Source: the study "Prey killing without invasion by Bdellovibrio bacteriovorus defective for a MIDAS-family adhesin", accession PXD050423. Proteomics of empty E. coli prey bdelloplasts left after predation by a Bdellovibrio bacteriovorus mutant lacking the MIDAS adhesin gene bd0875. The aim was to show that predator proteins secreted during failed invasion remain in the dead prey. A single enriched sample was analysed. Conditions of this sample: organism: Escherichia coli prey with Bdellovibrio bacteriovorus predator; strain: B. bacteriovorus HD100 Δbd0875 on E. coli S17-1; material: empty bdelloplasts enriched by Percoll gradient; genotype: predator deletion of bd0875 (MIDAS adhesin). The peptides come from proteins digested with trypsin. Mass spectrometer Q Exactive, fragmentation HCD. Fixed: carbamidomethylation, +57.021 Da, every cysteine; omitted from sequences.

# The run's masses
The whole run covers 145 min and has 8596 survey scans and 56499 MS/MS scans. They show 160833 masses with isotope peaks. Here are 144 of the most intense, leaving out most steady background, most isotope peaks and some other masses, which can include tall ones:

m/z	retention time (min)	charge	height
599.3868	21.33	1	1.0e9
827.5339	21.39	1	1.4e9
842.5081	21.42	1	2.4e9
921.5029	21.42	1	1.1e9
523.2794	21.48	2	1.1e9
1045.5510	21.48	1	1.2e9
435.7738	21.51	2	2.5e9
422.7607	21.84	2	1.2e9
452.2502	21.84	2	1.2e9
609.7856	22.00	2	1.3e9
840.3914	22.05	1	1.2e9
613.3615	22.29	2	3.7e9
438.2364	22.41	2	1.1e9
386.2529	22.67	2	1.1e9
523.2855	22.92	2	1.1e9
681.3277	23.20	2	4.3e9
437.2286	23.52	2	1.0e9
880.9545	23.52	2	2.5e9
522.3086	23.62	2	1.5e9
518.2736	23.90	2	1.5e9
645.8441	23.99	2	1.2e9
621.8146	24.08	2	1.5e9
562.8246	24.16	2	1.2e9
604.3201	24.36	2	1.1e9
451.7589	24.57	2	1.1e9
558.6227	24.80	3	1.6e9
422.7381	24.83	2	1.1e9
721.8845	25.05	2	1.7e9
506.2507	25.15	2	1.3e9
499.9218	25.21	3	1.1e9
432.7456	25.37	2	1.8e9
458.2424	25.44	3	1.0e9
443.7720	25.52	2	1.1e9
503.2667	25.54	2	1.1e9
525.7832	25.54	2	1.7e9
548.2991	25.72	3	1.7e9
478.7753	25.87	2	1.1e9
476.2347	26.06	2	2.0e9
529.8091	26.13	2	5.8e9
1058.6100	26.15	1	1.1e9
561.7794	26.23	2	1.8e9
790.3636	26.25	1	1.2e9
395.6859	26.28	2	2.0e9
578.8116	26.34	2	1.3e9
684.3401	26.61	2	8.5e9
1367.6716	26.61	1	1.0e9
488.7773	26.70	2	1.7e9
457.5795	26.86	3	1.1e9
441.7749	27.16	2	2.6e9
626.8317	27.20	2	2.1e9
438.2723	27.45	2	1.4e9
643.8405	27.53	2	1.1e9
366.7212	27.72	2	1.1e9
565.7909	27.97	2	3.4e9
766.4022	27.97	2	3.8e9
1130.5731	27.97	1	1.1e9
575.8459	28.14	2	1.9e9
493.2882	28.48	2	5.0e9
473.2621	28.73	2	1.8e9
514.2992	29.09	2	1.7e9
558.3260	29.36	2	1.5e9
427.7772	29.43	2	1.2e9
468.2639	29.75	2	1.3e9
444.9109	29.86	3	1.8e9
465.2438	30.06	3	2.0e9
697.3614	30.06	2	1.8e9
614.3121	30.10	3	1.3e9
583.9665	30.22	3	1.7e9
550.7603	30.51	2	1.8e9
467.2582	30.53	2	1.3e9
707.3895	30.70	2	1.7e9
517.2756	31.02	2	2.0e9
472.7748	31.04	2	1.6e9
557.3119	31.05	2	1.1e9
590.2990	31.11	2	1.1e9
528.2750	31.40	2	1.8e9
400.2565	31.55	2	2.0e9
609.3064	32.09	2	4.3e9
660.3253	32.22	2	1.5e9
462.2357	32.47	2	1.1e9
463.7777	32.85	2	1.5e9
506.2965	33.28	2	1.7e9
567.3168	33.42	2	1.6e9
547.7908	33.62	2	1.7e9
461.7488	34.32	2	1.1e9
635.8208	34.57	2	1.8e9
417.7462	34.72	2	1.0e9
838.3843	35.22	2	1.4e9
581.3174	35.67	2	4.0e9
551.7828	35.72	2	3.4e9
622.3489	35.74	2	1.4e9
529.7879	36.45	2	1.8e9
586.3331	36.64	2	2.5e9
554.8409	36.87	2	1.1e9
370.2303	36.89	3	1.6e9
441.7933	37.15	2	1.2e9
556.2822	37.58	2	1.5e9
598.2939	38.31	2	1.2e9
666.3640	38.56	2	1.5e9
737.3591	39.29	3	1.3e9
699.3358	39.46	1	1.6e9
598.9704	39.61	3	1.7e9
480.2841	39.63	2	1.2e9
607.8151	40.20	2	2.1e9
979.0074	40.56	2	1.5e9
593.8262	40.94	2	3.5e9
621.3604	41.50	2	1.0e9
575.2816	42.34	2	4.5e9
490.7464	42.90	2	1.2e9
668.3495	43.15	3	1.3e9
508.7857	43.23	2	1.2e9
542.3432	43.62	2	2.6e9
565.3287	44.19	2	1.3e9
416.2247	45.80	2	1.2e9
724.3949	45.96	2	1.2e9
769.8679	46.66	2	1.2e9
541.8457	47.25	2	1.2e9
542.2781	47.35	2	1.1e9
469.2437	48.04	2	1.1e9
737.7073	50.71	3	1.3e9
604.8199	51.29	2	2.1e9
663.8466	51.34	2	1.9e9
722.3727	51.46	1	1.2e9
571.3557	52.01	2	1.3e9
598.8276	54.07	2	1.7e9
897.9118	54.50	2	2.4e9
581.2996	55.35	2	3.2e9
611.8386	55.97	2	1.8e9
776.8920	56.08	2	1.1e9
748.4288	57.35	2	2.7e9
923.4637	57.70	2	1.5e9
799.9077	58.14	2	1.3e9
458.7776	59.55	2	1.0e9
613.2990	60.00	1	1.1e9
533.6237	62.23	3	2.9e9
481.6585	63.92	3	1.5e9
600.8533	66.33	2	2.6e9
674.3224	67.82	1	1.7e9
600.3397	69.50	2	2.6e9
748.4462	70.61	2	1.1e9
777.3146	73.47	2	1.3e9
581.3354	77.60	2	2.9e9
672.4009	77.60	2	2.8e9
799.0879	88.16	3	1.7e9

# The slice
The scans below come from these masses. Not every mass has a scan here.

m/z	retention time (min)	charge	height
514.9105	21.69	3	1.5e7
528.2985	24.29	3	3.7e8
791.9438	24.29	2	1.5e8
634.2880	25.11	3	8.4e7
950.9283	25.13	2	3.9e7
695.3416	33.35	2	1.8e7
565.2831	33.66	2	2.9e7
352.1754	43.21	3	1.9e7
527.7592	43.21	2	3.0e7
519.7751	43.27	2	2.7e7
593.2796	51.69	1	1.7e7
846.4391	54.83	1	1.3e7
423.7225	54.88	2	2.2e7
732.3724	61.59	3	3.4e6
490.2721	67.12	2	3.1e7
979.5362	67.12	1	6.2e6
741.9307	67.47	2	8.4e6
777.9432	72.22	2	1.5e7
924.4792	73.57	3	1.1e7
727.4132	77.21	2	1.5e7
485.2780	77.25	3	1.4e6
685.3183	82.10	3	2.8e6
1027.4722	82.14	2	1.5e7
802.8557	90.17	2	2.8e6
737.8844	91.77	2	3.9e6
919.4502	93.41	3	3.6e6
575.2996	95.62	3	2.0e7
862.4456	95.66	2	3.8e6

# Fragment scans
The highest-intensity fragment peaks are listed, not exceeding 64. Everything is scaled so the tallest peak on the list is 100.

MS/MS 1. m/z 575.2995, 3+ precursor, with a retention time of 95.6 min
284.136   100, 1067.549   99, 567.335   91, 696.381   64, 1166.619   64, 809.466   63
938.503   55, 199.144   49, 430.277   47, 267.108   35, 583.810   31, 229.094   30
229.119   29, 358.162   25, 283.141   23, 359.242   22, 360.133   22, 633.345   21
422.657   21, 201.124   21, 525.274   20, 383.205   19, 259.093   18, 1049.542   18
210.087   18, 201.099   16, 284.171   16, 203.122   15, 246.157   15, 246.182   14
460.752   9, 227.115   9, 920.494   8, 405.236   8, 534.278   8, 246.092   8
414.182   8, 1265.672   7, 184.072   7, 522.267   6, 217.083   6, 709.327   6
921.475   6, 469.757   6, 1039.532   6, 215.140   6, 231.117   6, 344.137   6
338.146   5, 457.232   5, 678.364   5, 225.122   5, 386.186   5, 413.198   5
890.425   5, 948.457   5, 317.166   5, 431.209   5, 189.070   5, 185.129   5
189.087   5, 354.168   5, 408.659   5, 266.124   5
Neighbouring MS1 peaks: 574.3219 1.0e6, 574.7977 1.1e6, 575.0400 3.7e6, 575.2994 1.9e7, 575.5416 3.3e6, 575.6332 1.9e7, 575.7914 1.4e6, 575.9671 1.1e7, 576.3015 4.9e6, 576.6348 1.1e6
Putative peptide: GGGGMVVVEELEHALAR
Confidence: high
Peak assignments:
- int AL, 185.129
- int GM, 189.070
- int VV, 199.144
- a4, 201.099
- int VE-CO, 201.124
- int MV-CO, 203.122
- b4, 229.094
- int VE, 229.119
- int MV, 231.117
- int GGM, 246.092
- y2, 246.157
- int EE, 259.093
- int EH, 267.108
- y5++, 284.171
- int EHA, 338.146
- int VEE, 358.162
- y3, 359.242
- b5, 360.133
- y7++, 405.236
- y4, 430.277
- int VVEE, 457.232
- y8-H2O++, 460.752
- y8++, 469.757
- y9-H2O++, 525.274
- y9++, 534.278
- y5, 567.335
- y10++, 583.810
- y11++, 633.345
- y6-H2O, 678.364
- y6, 696.381
- y7, 809.466
- y8-H2O, 920.494
- y8-NH3, 921.475
- y8, 938.503
- y9-H2O, 1049.542
- y9, 1067.549
- y10, 1166.619
- y11, 1265.672

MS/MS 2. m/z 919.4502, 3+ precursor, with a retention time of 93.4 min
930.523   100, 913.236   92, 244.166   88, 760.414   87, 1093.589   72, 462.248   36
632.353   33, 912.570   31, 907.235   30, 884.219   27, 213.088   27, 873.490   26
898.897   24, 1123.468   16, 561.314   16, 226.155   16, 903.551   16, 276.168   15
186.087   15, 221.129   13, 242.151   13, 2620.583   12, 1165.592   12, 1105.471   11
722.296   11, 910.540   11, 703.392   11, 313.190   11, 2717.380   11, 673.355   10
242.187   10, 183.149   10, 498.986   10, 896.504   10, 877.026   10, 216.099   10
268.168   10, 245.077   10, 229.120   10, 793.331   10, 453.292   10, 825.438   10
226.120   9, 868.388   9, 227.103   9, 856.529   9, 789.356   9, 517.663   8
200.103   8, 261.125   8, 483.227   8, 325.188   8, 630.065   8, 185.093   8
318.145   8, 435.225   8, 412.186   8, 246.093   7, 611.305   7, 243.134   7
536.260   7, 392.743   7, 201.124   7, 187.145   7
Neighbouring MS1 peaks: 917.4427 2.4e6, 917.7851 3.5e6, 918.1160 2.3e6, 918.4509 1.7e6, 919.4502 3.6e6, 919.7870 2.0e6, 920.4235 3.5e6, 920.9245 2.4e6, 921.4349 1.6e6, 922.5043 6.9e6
Putative peptide: FTSEEQALQLANDSQYGLGAAVWTR with an M+1 precursor
Confidence: fairly high
Peak assignments:
- int GAA, 200.103
- a2, 221.129
- int LGA, 242.151
- y2, 276.168
- int QAL, 313.190
- b3-H2O, 318.145
- y3, 462.248
- y4, 561.314
- y5, 632.353
- y6, 703.392
- b6, 722.296
- y7, 760.414
- b7, 793.331
- y8, 873.490
- y9, 930.523
- y10, 1093.589

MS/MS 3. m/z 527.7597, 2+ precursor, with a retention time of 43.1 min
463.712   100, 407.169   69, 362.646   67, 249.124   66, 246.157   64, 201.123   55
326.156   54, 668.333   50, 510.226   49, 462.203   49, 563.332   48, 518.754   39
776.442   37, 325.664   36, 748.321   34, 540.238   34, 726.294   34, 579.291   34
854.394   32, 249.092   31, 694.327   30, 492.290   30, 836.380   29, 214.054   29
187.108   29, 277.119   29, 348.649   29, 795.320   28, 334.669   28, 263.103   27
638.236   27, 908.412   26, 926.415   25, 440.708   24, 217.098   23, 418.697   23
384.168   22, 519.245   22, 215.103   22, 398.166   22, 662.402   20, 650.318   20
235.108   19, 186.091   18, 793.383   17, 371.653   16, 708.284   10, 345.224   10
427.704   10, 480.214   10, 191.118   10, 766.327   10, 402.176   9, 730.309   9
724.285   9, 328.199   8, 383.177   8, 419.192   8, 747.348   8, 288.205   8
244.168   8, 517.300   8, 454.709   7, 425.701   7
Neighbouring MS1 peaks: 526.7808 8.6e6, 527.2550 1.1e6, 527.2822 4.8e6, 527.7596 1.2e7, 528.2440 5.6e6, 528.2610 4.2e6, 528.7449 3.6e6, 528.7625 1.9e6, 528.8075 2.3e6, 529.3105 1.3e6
Putative peptide: SLADIGEALK plus a calcium ion in place of two protons (+37.947 Da), site not determined
Confidence: fairly high
Peak assignments:
- b2, 201.123
- a3, 244.168
- y6-H2O++, 325.664
- y6-NH3++, 326.156
- y6++, 334.669
- y7-H2O++, 383.177
- y8-H2O++, 418.697
- y8-NH3++, 419.192
- y8++, 427.704
- y4-H2O, 480.214
- precursor-H2O++, 518.754
- precursor-NH3++, 519.245
- y6-H2O, 650.318
- y6, 668.333
- b7, 724.285
- y7-NH3, 766.327
- b8, 795.320
- y8-H2O, 836.380
- y8, 854.394
- b9, 908.412

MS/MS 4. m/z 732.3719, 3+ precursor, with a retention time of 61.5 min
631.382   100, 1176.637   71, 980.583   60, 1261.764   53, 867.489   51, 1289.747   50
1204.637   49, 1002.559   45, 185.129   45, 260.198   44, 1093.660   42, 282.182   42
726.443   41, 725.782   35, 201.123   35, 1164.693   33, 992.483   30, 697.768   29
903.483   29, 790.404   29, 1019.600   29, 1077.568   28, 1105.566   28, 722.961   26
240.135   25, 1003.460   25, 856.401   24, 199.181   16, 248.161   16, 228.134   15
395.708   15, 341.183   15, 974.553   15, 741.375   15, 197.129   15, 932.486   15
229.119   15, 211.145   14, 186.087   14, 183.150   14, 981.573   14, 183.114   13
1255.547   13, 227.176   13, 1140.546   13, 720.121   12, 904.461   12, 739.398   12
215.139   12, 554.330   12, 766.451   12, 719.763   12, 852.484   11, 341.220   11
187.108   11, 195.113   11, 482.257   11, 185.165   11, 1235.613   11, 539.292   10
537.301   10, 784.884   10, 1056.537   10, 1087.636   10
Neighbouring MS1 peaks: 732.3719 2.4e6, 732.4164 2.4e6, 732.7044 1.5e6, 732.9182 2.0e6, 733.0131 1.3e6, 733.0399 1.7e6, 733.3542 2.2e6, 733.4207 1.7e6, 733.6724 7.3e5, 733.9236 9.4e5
Putative peptide: LAGQSGISLIDHFDTSAYATK
Confidence: fairly high
Peak assignments:
- b2, 185.129
- y2, 248.161
- y4, 482.257
- y7, 741.375
- y14++, 784.884
- y8, 856.401
- y17-H2O++, 904.461
- y9, 1003.460
- y10, 1140.546
- y11, 1255.547

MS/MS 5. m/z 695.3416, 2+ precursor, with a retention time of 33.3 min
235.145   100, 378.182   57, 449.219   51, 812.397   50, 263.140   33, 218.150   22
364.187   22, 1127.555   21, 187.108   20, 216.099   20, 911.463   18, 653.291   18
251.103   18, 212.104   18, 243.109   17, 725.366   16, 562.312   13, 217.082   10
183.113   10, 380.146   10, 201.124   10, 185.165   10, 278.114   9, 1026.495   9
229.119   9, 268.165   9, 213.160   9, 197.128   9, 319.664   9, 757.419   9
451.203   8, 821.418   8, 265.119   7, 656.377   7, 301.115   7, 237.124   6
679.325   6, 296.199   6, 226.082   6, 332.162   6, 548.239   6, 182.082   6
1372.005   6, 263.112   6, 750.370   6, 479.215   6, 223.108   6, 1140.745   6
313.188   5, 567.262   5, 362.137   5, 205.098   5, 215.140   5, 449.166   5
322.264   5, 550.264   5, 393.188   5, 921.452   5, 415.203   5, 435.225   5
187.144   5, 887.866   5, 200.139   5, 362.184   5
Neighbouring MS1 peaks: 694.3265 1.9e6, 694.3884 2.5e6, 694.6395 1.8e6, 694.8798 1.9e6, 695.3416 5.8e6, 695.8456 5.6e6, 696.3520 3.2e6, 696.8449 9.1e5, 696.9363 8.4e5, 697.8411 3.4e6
Putative peptide: VYTDVSYLACAK
Confidence: high
Peak assignments:
- int VS, 187.108
- y2-H2O, 200.139
- y2-NH3, 201.124
- int TD, 217.082
- y2, 218.150
- int SY-CO, 223.108
- a2, 235.145
- int YT-CO, 237.124
- int SY, 251.103
- b2, 263.140
- int YT, 265.119
- int YTD-H2O, 362.137
- b3, 364.187
- y3, 378.182
- int YTD, 380.146
- int SYLA, 435.225
- y4, 449.219
- b4, 479.215
- y6, 725.366
- y7, 812.397
- y8, 911.463
- y9, 1026.495

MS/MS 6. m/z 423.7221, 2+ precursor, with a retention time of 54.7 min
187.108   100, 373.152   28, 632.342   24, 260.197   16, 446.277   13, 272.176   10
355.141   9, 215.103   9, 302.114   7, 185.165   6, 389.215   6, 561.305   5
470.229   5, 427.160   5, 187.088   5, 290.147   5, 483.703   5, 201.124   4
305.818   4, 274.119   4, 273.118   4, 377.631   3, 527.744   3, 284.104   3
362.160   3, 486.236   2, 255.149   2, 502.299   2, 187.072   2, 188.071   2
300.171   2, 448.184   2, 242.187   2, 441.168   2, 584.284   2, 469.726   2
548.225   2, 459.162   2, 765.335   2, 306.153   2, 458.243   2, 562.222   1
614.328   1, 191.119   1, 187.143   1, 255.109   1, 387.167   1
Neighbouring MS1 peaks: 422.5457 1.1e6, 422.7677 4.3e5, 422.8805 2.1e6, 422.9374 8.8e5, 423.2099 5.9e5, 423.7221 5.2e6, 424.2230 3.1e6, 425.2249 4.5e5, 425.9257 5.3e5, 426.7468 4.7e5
Putative peptide: DVADWLK
Confidence: high
Peak assignments:
- int AD, 187.072
- a2, 187.108
- b2, 215.103
- y2-H2O, 242.187
- y2, 260.197
- int WL-CO, 272.176
- int DW-CO, 274.119
- int WL, 300.171
- int DW, 302.114
- int ADW, 373.152
- y3, 446.277
- int ADWL, 486.236
- y4, 561.305
- y5-H2O, 614.328
- y5, 632.342

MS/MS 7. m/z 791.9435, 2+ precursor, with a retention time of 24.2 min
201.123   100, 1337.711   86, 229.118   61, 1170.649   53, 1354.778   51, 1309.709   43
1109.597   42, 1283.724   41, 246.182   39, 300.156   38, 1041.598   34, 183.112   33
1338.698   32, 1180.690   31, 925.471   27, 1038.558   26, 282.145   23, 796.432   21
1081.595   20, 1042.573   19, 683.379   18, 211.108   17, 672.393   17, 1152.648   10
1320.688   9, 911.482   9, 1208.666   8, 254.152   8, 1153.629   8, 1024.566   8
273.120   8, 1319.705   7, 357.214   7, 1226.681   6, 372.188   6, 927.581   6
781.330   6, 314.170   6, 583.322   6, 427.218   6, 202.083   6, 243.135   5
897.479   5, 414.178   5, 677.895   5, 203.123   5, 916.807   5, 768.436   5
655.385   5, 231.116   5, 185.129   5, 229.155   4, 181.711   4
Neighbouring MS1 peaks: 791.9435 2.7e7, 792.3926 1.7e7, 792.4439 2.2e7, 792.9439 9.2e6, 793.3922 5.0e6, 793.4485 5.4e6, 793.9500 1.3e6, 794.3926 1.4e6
Putative peptide: EVALENVRPTVEVK
Confidence: high
Peak assignments:
- int AL, 185.129
- a2, 201.123
- b2-H2O, 211.108
- b2, 229.118
- y2-NH3, 229.155
- int LE, 243.135
- y2, 246.182
- b3-H2O, 282.145
- b3, 300.156
- int ALE, 314.170
- y3-H2O, 357.214
- int PTVE, 427.218
- y6, 672.393
- y12++, 677.895
- y9, 1041.598
- a10, 1081.595
- b10, 1109.597
- y10-H2O, 1152.648
- y10-NH3, 1153.629
- y10, 1170.649
- b11, 1208.666
- y11, 1283.724
- a12, 1309.709
- b12-H2O, 1319.705
- b12-NH3, 1320.688
- b12, 1337.711
- y12, 1354.778

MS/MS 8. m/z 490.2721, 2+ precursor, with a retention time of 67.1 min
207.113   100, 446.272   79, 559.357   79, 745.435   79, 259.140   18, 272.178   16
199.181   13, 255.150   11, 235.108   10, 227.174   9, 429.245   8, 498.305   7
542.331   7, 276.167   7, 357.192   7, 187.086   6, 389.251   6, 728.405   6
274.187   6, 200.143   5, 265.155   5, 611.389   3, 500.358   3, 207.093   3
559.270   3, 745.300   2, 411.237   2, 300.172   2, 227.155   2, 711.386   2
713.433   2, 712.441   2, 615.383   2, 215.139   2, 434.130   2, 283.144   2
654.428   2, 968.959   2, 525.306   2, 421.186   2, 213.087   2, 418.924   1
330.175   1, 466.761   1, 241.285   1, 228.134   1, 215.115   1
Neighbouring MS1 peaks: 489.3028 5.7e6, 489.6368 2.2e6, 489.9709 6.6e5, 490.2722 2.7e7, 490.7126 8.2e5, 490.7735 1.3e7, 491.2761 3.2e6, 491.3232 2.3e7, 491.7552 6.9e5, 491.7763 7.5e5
Putative peptide: SFWLGLTR
Confidence: high
Peak assignments:
- a2, 207.113
- int LT, 215.139
- b2, 235.108
- y2-NH3, 259.140
- y2, 276.167
- int WL, 300.172
- int WLG, 357.192
- y3, 389.251
- b3, 421.186
- y4-NH3, 429.245
- y4, 446.272
- y5-NH3, 542.331
- y5, 559.357
- y6-NH3, 728.405
- y6, 745.435
Apparently also in the isolation window: RLLDLAAPDIIVR, 3+, precursor 488.97. Ions: y2 274.187, b4 498.305, y4 500.358, b5 611.389, y5 615.383

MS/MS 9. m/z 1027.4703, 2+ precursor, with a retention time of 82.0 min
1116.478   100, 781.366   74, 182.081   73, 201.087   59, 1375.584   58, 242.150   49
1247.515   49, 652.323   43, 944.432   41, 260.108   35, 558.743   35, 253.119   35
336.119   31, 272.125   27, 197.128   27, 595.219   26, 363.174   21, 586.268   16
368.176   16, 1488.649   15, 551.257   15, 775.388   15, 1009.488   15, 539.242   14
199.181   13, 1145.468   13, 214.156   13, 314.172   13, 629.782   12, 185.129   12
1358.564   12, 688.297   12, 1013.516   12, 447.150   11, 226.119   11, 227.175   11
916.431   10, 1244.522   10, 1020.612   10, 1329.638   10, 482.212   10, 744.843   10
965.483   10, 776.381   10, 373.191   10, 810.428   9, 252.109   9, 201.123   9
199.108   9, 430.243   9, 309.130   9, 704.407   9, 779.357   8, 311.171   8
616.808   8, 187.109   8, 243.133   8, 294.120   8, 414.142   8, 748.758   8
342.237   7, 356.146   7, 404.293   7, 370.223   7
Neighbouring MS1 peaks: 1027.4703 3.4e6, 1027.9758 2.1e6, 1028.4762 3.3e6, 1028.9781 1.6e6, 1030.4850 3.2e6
Putative peptide: MVHNGIEYGDMQLIAEAY
Confidence: high
Peak assignments:
- y1, 182.081
- int IA, 185.129
- int LI-CO, 199.181
- int AE, 201.087
- int QL-CO, 214.156
- int LI, 227.175
- int QL, 242.150
- int IE, 243.133
- int HN, 252.109
- y2, 253.119
- int MQ, 260.108
- int AEA, 272.125
- int HNG, 309.130
- int IAE, 314.172
- int YGD, 336.119
- b3, 368.176
- int MQL, 373.191
- b5, 539.242
- b10++, 558.743
- b6, 652.323
- b12++, 688.297
- b13++, 744.843
- b7, 781.366
- a8, 916.431
- b8, 944.432
- b10, 1116.478
- b11, 1247.515
- b12-NH3, 1358.564
- b12, 1375.584
- b13, 1488.649

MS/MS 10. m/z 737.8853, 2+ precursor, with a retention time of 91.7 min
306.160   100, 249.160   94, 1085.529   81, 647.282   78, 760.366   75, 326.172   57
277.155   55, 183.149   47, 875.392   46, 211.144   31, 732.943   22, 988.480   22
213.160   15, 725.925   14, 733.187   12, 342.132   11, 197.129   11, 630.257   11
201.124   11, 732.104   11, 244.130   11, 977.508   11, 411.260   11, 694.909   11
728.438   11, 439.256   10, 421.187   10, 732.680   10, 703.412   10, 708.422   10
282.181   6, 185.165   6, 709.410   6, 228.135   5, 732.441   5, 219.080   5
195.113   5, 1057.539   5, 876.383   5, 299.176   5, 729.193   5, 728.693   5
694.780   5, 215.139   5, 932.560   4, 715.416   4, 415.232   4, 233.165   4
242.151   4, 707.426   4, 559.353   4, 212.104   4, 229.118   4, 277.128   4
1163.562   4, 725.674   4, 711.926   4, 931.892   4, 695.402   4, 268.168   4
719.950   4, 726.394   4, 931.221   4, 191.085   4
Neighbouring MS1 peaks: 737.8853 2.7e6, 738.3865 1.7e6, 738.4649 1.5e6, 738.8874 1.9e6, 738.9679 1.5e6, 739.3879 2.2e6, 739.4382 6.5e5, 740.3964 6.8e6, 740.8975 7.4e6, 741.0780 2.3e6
Putative peptide: LYLPLDIPEDMR
Confidence: high
Peak assignments:
- int LP-CO, 183.149
- int LD-CO, 201.124
- int LP, 211.144
- int LD, 229.118
- a2, 249.160
- b2, 277.155
- y2, 306.160
- int PLD, 326.172
- int PED, 342.132
- y3, 421.187
- int LPLD, 439.256
- y5-NH3, 630.257
- y5, 647.282
- y6, 760.366
- y7, 875.392
- y8, 988.480
- y9, 1085.529

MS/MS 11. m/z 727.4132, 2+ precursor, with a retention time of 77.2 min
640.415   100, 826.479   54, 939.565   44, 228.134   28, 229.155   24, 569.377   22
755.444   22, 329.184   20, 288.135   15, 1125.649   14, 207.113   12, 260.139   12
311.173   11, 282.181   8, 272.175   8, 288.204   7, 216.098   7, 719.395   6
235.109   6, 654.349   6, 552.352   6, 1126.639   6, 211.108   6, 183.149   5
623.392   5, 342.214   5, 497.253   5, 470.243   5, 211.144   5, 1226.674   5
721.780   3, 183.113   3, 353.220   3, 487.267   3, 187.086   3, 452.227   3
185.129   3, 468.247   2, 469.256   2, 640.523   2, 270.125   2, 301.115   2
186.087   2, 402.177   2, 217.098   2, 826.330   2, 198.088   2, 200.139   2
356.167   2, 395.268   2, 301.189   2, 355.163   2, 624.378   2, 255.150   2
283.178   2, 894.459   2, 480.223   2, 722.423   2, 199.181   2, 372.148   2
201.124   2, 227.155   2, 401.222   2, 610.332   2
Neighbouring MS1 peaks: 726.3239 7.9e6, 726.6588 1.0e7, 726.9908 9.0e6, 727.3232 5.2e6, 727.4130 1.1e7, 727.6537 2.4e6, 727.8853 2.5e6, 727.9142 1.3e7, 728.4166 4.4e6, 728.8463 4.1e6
Putative peptide: LNTWIADAPIALR
Confidence: high
Peak assignments:
- int PI-CO, 183.149
- int IA, 185.129
- int NT-H2O, 198.088
- a2, 200.139
- b2-NH3, 211.108
- int PI, 211.144
- int NT, 216.098
- b2, 228.134
- int TW-CO, 260.139
- int TW-H2O, 270.125
- int API, 282.181
- int TW, 288.135
- y2, 288.204
- a3, 301.189
- b3-H2O, 311.173
- b3, 329.184
- y3-NH3, 342.214
- int APIA, 353.220
- int ADAP, 355.163
- int PIAL, 395.268
- int NTW, 402.177
- b4-H2O, 497.253
- y5-NH3, 552.352
- y5, 569.377
- b5-H2O, 610.332
- y6-NH3, 623.392
- y6, 640.415
- y7, 755.444
- y8, 826.479
- y9, 939.565
- y10, 1125.649

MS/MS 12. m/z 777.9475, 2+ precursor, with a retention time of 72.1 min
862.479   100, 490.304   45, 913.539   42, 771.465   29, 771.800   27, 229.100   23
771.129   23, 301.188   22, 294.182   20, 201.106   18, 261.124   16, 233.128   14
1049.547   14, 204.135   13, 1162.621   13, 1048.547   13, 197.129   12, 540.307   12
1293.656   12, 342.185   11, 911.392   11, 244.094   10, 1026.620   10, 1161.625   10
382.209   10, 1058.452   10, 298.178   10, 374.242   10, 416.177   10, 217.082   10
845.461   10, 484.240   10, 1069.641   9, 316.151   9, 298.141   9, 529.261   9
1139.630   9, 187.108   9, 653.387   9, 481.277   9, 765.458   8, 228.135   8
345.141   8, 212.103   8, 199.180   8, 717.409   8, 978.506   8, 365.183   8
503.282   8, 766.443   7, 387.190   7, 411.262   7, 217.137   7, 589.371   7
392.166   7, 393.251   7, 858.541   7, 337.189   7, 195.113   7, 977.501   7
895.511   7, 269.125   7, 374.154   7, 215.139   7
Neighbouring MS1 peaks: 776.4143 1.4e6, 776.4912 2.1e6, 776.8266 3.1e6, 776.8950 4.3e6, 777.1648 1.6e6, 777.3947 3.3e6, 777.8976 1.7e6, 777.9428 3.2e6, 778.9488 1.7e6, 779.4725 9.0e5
Putative peptide: VAVDTPNGLVVPVFK
Confidence: fairly high
Peak assignments:
- y2, 294.182
- y3, 393.251
- y4, 490.304
- y5, 589.371
- y8, 858.541
- y10, 1069.641

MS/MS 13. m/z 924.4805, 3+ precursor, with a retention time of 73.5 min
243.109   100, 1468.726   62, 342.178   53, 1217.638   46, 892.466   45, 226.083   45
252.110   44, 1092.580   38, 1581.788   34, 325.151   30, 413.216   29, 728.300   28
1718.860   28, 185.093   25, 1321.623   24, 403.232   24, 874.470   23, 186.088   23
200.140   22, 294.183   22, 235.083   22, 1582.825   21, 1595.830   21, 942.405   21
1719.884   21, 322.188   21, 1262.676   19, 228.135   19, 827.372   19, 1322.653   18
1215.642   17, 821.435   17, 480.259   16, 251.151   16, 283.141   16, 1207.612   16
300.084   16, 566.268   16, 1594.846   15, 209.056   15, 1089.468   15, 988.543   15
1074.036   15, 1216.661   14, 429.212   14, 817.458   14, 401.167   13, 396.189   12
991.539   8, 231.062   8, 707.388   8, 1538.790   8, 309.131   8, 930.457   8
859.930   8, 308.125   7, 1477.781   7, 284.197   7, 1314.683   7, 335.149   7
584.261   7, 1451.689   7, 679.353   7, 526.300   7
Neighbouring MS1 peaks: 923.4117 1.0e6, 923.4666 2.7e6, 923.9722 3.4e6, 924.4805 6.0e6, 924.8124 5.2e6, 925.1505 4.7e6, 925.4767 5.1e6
Putative peptide: NQVALVSQNVHLFNDTVANNIAYAR
Confidence: high
Peak assignments:
- int AN, 186.088
- int QV-CO, 200.140
- b2-NH3, 226.083
- int QV, 228.135
- b2, 243.109
- int HL, 251.151
- int VAL, 284.197
- b3-NH3, 325.151
- b3, 342.178
- b4-NH3, 396.189
- b4, 413.216
- int VSQN, 429.212
- y4, 480.259
- b5, 526.300
- y6, 707.388
- y7, 821.435
- y15++, 859.930
- y8, 892.466
- y9, 991.539
- y19++, 1074.036
- y10, 1092.580
- y11, 1207.612
- y22++, 1215.642
- y13-NH3, 1451.689
- y13, 1468.726
- y14, 1581.788
- y15, 1718.860
Apparently also in the isolation window: NHGFQFQLGSVIDIDR, 2+, precursor 923.47. Ions: b2 252.110, b3 309.131, y3 403.232, b5 584.261, y8 874.470, y11 1262.676

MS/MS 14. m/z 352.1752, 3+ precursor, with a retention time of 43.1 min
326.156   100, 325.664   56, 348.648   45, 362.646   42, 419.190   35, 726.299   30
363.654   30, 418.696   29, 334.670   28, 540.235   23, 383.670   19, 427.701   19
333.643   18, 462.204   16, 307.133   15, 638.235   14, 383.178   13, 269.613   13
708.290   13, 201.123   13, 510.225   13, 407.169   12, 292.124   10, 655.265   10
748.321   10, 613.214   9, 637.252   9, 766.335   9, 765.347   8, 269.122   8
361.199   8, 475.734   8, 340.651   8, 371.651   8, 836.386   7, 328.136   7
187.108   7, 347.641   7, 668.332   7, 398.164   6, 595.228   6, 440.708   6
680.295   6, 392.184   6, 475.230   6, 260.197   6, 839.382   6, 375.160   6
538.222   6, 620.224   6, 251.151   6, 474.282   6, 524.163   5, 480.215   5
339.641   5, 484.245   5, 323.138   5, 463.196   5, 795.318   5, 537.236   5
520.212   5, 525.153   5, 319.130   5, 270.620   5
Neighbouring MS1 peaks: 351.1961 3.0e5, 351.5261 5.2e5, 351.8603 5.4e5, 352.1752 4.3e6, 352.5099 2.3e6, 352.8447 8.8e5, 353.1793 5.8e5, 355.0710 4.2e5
Putative peptide: not identified

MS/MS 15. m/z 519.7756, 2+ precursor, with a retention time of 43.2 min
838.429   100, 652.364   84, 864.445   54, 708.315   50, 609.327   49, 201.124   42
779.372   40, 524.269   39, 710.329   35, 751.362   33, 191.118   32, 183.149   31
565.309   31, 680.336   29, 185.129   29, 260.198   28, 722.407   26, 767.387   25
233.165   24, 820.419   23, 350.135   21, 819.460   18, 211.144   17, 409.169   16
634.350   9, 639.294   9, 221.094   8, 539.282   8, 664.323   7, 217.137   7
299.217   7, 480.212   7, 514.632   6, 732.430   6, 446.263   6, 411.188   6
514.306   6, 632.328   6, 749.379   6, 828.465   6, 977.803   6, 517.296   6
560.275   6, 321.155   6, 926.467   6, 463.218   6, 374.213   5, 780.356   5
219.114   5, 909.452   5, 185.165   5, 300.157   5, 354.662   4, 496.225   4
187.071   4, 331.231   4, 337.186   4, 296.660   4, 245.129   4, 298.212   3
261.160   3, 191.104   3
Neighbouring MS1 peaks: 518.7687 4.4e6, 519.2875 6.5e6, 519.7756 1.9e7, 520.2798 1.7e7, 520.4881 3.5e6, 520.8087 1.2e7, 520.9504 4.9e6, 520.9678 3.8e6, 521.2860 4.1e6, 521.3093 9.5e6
Relative to scan 3, the neutral mass is about 15.97 Da lighter. The peaks in common include scan 3's b2. Moved by the same mass: that scan's b7 to 708.315, y6 to 652.364, y8 to 838.429.
Putative peptide: SLADIGEALK plus a sodium ion in place of a proton (+21.982 Da), site not determined
Confidence: fairly high
Peak assignments:
- b2, 201.124
- y2, 260.198
- int LAD, 300.157
- y3, 331.231
- y5, 539.282
- y6-H2O, 634.350
- y6, 652.364
- b7, 708.315
- y7-H2O, 749.379
- y7, 767.387
- y8-H2O, 820.419
- y8, 838.429

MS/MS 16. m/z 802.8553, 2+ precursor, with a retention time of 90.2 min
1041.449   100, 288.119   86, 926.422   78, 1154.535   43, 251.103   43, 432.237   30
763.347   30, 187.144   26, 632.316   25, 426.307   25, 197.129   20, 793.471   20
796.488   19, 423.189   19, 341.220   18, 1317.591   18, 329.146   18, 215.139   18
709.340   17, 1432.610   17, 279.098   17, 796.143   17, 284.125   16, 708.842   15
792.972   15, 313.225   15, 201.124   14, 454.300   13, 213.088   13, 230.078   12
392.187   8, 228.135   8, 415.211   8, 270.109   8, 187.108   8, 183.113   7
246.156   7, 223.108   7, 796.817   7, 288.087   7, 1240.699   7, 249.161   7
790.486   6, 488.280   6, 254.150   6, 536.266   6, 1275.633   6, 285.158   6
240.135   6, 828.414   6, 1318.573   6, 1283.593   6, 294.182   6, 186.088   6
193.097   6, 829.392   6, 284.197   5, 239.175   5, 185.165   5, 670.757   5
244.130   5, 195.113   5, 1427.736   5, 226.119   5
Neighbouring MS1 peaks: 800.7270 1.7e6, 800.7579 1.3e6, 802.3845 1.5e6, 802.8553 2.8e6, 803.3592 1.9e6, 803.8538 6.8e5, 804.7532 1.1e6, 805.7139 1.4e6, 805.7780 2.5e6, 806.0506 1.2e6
Putative peptide: TADYIDYMAEWAR
Confidence: high
Peak assignments:
- y2, 246.156
- int DY-CO, 251.103
- b3-H2O, 270.109
- int DY, 279.098
- b3, 288.119
- y3-NH3, 415.211
- y3, 432.237
- y5, 632.316
- y6, 763.347
- y7, 926.422
- y8, 1041.449
- y9, 1154.535
- y10, 1317.591
- y11, 1432.610

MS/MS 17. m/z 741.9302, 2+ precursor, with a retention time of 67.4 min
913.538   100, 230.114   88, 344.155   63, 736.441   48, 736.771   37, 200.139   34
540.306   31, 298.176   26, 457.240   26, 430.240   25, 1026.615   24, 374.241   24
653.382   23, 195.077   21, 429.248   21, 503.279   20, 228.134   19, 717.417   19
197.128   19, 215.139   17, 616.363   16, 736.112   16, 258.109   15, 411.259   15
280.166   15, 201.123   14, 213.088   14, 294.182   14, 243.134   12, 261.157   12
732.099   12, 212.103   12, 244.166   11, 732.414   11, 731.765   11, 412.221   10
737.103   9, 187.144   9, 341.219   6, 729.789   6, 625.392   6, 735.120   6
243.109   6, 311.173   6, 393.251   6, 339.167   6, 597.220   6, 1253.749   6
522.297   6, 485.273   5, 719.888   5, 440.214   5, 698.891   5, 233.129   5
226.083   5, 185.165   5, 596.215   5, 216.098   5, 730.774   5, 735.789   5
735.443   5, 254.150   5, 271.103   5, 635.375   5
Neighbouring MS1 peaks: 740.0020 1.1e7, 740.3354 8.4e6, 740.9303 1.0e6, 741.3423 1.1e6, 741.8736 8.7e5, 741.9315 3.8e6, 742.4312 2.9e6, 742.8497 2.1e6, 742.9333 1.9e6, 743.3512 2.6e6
Putative peptide: TQNIIPVTLELGGK
Confidence: high
Peak assignments:
- int TL-CO, 187.144
- int PV, 197.128
- int NI-CO, 200.139
- int VT, 201.123
- b2-H2O, 212.103
- b2-NH3, 213.088
- int TL, 215.139
- int NI, 228.134
- b2, 230.114
- int QN, 243.109
- int LE, 243.134
- y3, 261.157
- int PVT-H2O, 280.166
- int PVT, 298.176
- int NII, 341.219
- b3, 344.155
- y4, 374.241
- int IPVT, 411.259
- a4, 429.248
- b4-NH3, 440.214
- b4, 457.240
- y5-H2O, 485.273
- y5, 503.279
- int PVTLE, 540.306
- y6, 616.363
- y7, 717.417
- y9, 913.538
- y10, 1026.615
- y12, 1253.749

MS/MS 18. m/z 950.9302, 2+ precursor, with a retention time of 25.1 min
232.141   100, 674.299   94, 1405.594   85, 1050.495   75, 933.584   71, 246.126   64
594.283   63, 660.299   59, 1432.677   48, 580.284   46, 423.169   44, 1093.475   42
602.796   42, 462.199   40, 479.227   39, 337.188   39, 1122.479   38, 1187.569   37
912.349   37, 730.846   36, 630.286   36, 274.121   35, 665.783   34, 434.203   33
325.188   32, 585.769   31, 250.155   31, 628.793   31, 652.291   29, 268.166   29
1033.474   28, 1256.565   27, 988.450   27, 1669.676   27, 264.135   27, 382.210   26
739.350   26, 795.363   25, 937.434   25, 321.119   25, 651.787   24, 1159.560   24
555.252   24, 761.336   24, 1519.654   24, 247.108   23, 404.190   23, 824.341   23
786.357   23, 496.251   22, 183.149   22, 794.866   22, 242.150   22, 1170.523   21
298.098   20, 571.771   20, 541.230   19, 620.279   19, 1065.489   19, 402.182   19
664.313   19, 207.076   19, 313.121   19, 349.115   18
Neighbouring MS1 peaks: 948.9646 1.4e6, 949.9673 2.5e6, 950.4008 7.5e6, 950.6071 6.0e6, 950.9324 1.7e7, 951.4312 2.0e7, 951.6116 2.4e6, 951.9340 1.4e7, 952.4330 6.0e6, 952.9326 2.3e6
Putative peptide: GPLNNPADRDHCIQYM
Confidence: high
Peak assignments:
- b3-H2O, 250.155
- b3, 268.166
- y2, 313.121
- int PLN, 325.188
- b4, 382.210
- int CIQ, 402.182
- y3-H2O, 423.169
- b5-NH3, 479.227
- b5, 496.251
- int PADRD, 555.252
- b11-NH3++, 585.769
- b11++, 594.283
- b12-NH3++, 665.783
- b12++, 674.299
- b13++, 730.846
- b14-NH3++, 786.357
- b14++, 794.866
- b14++ iso1, 795.363
- b10-NH3, 1033.474
- b10, 1050.495
- y8, 1122.479
- a11, 1159.560
- b11-NH3, 1170.523
- b11, 1187.569
- y11, 1405.594
- y12, 1519.654

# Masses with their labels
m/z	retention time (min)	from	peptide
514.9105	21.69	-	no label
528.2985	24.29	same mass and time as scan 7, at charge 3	EVALENVRPTVEVK
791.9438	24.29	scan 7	EVALENVRPTVEVK
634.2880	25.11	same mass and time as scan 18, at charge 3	GPLNNPADRDHCIQYM
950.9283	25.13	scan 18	GPLNNPADRDHCIQYM
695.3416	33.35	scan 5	VYTDVSYLACAK
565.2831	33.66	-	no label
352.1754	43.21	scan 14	no label
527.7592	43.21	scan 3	SLADIGEALK plus a calcium ion in place of two protons (+37.947 Da), site not determined
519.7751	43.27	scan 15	SLADIGEALK plus a sodium ion in place of a proton (+21.982 Da), site not determined
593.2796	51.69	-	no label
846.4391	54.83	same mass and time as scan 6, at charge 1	DVADWLK
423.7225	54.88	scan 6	DVADWLK
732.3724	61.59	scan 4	LAGQSGISLIDHFDTSAYATK
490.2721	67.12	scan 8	SFWLGLTR
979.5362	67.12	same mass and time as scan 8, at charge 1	SFWLGLTR
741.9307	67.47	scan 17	TQNIIPVTLELGGK
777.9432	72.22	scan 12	VAVDTPNGLVVPVFK
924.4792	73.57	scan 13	NQVALVSQNVHLFNDTVANNIAYAR
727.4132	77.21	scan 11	LNTWIADAPIALR
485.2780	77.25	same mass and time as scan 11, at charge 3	LNTWIADAPIALR
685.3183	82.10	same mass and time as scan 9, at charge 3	MVHNGIEYGDMQLIAEAY
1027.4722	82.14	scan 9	MVHNGIEYGDMQLIAEAY
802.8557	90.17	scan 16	TADYIDYMAEWAR
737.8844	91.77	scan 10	LYLPLDIPEDMR
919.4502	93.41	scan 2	FTSEEQALQLANDSQYGLGAAVWTR with an M+1 precursor
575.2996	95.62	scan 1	GGGGMVVVEELEHALAR
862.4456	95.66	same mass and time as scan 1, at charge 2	GGGGMVVVEELEHALAR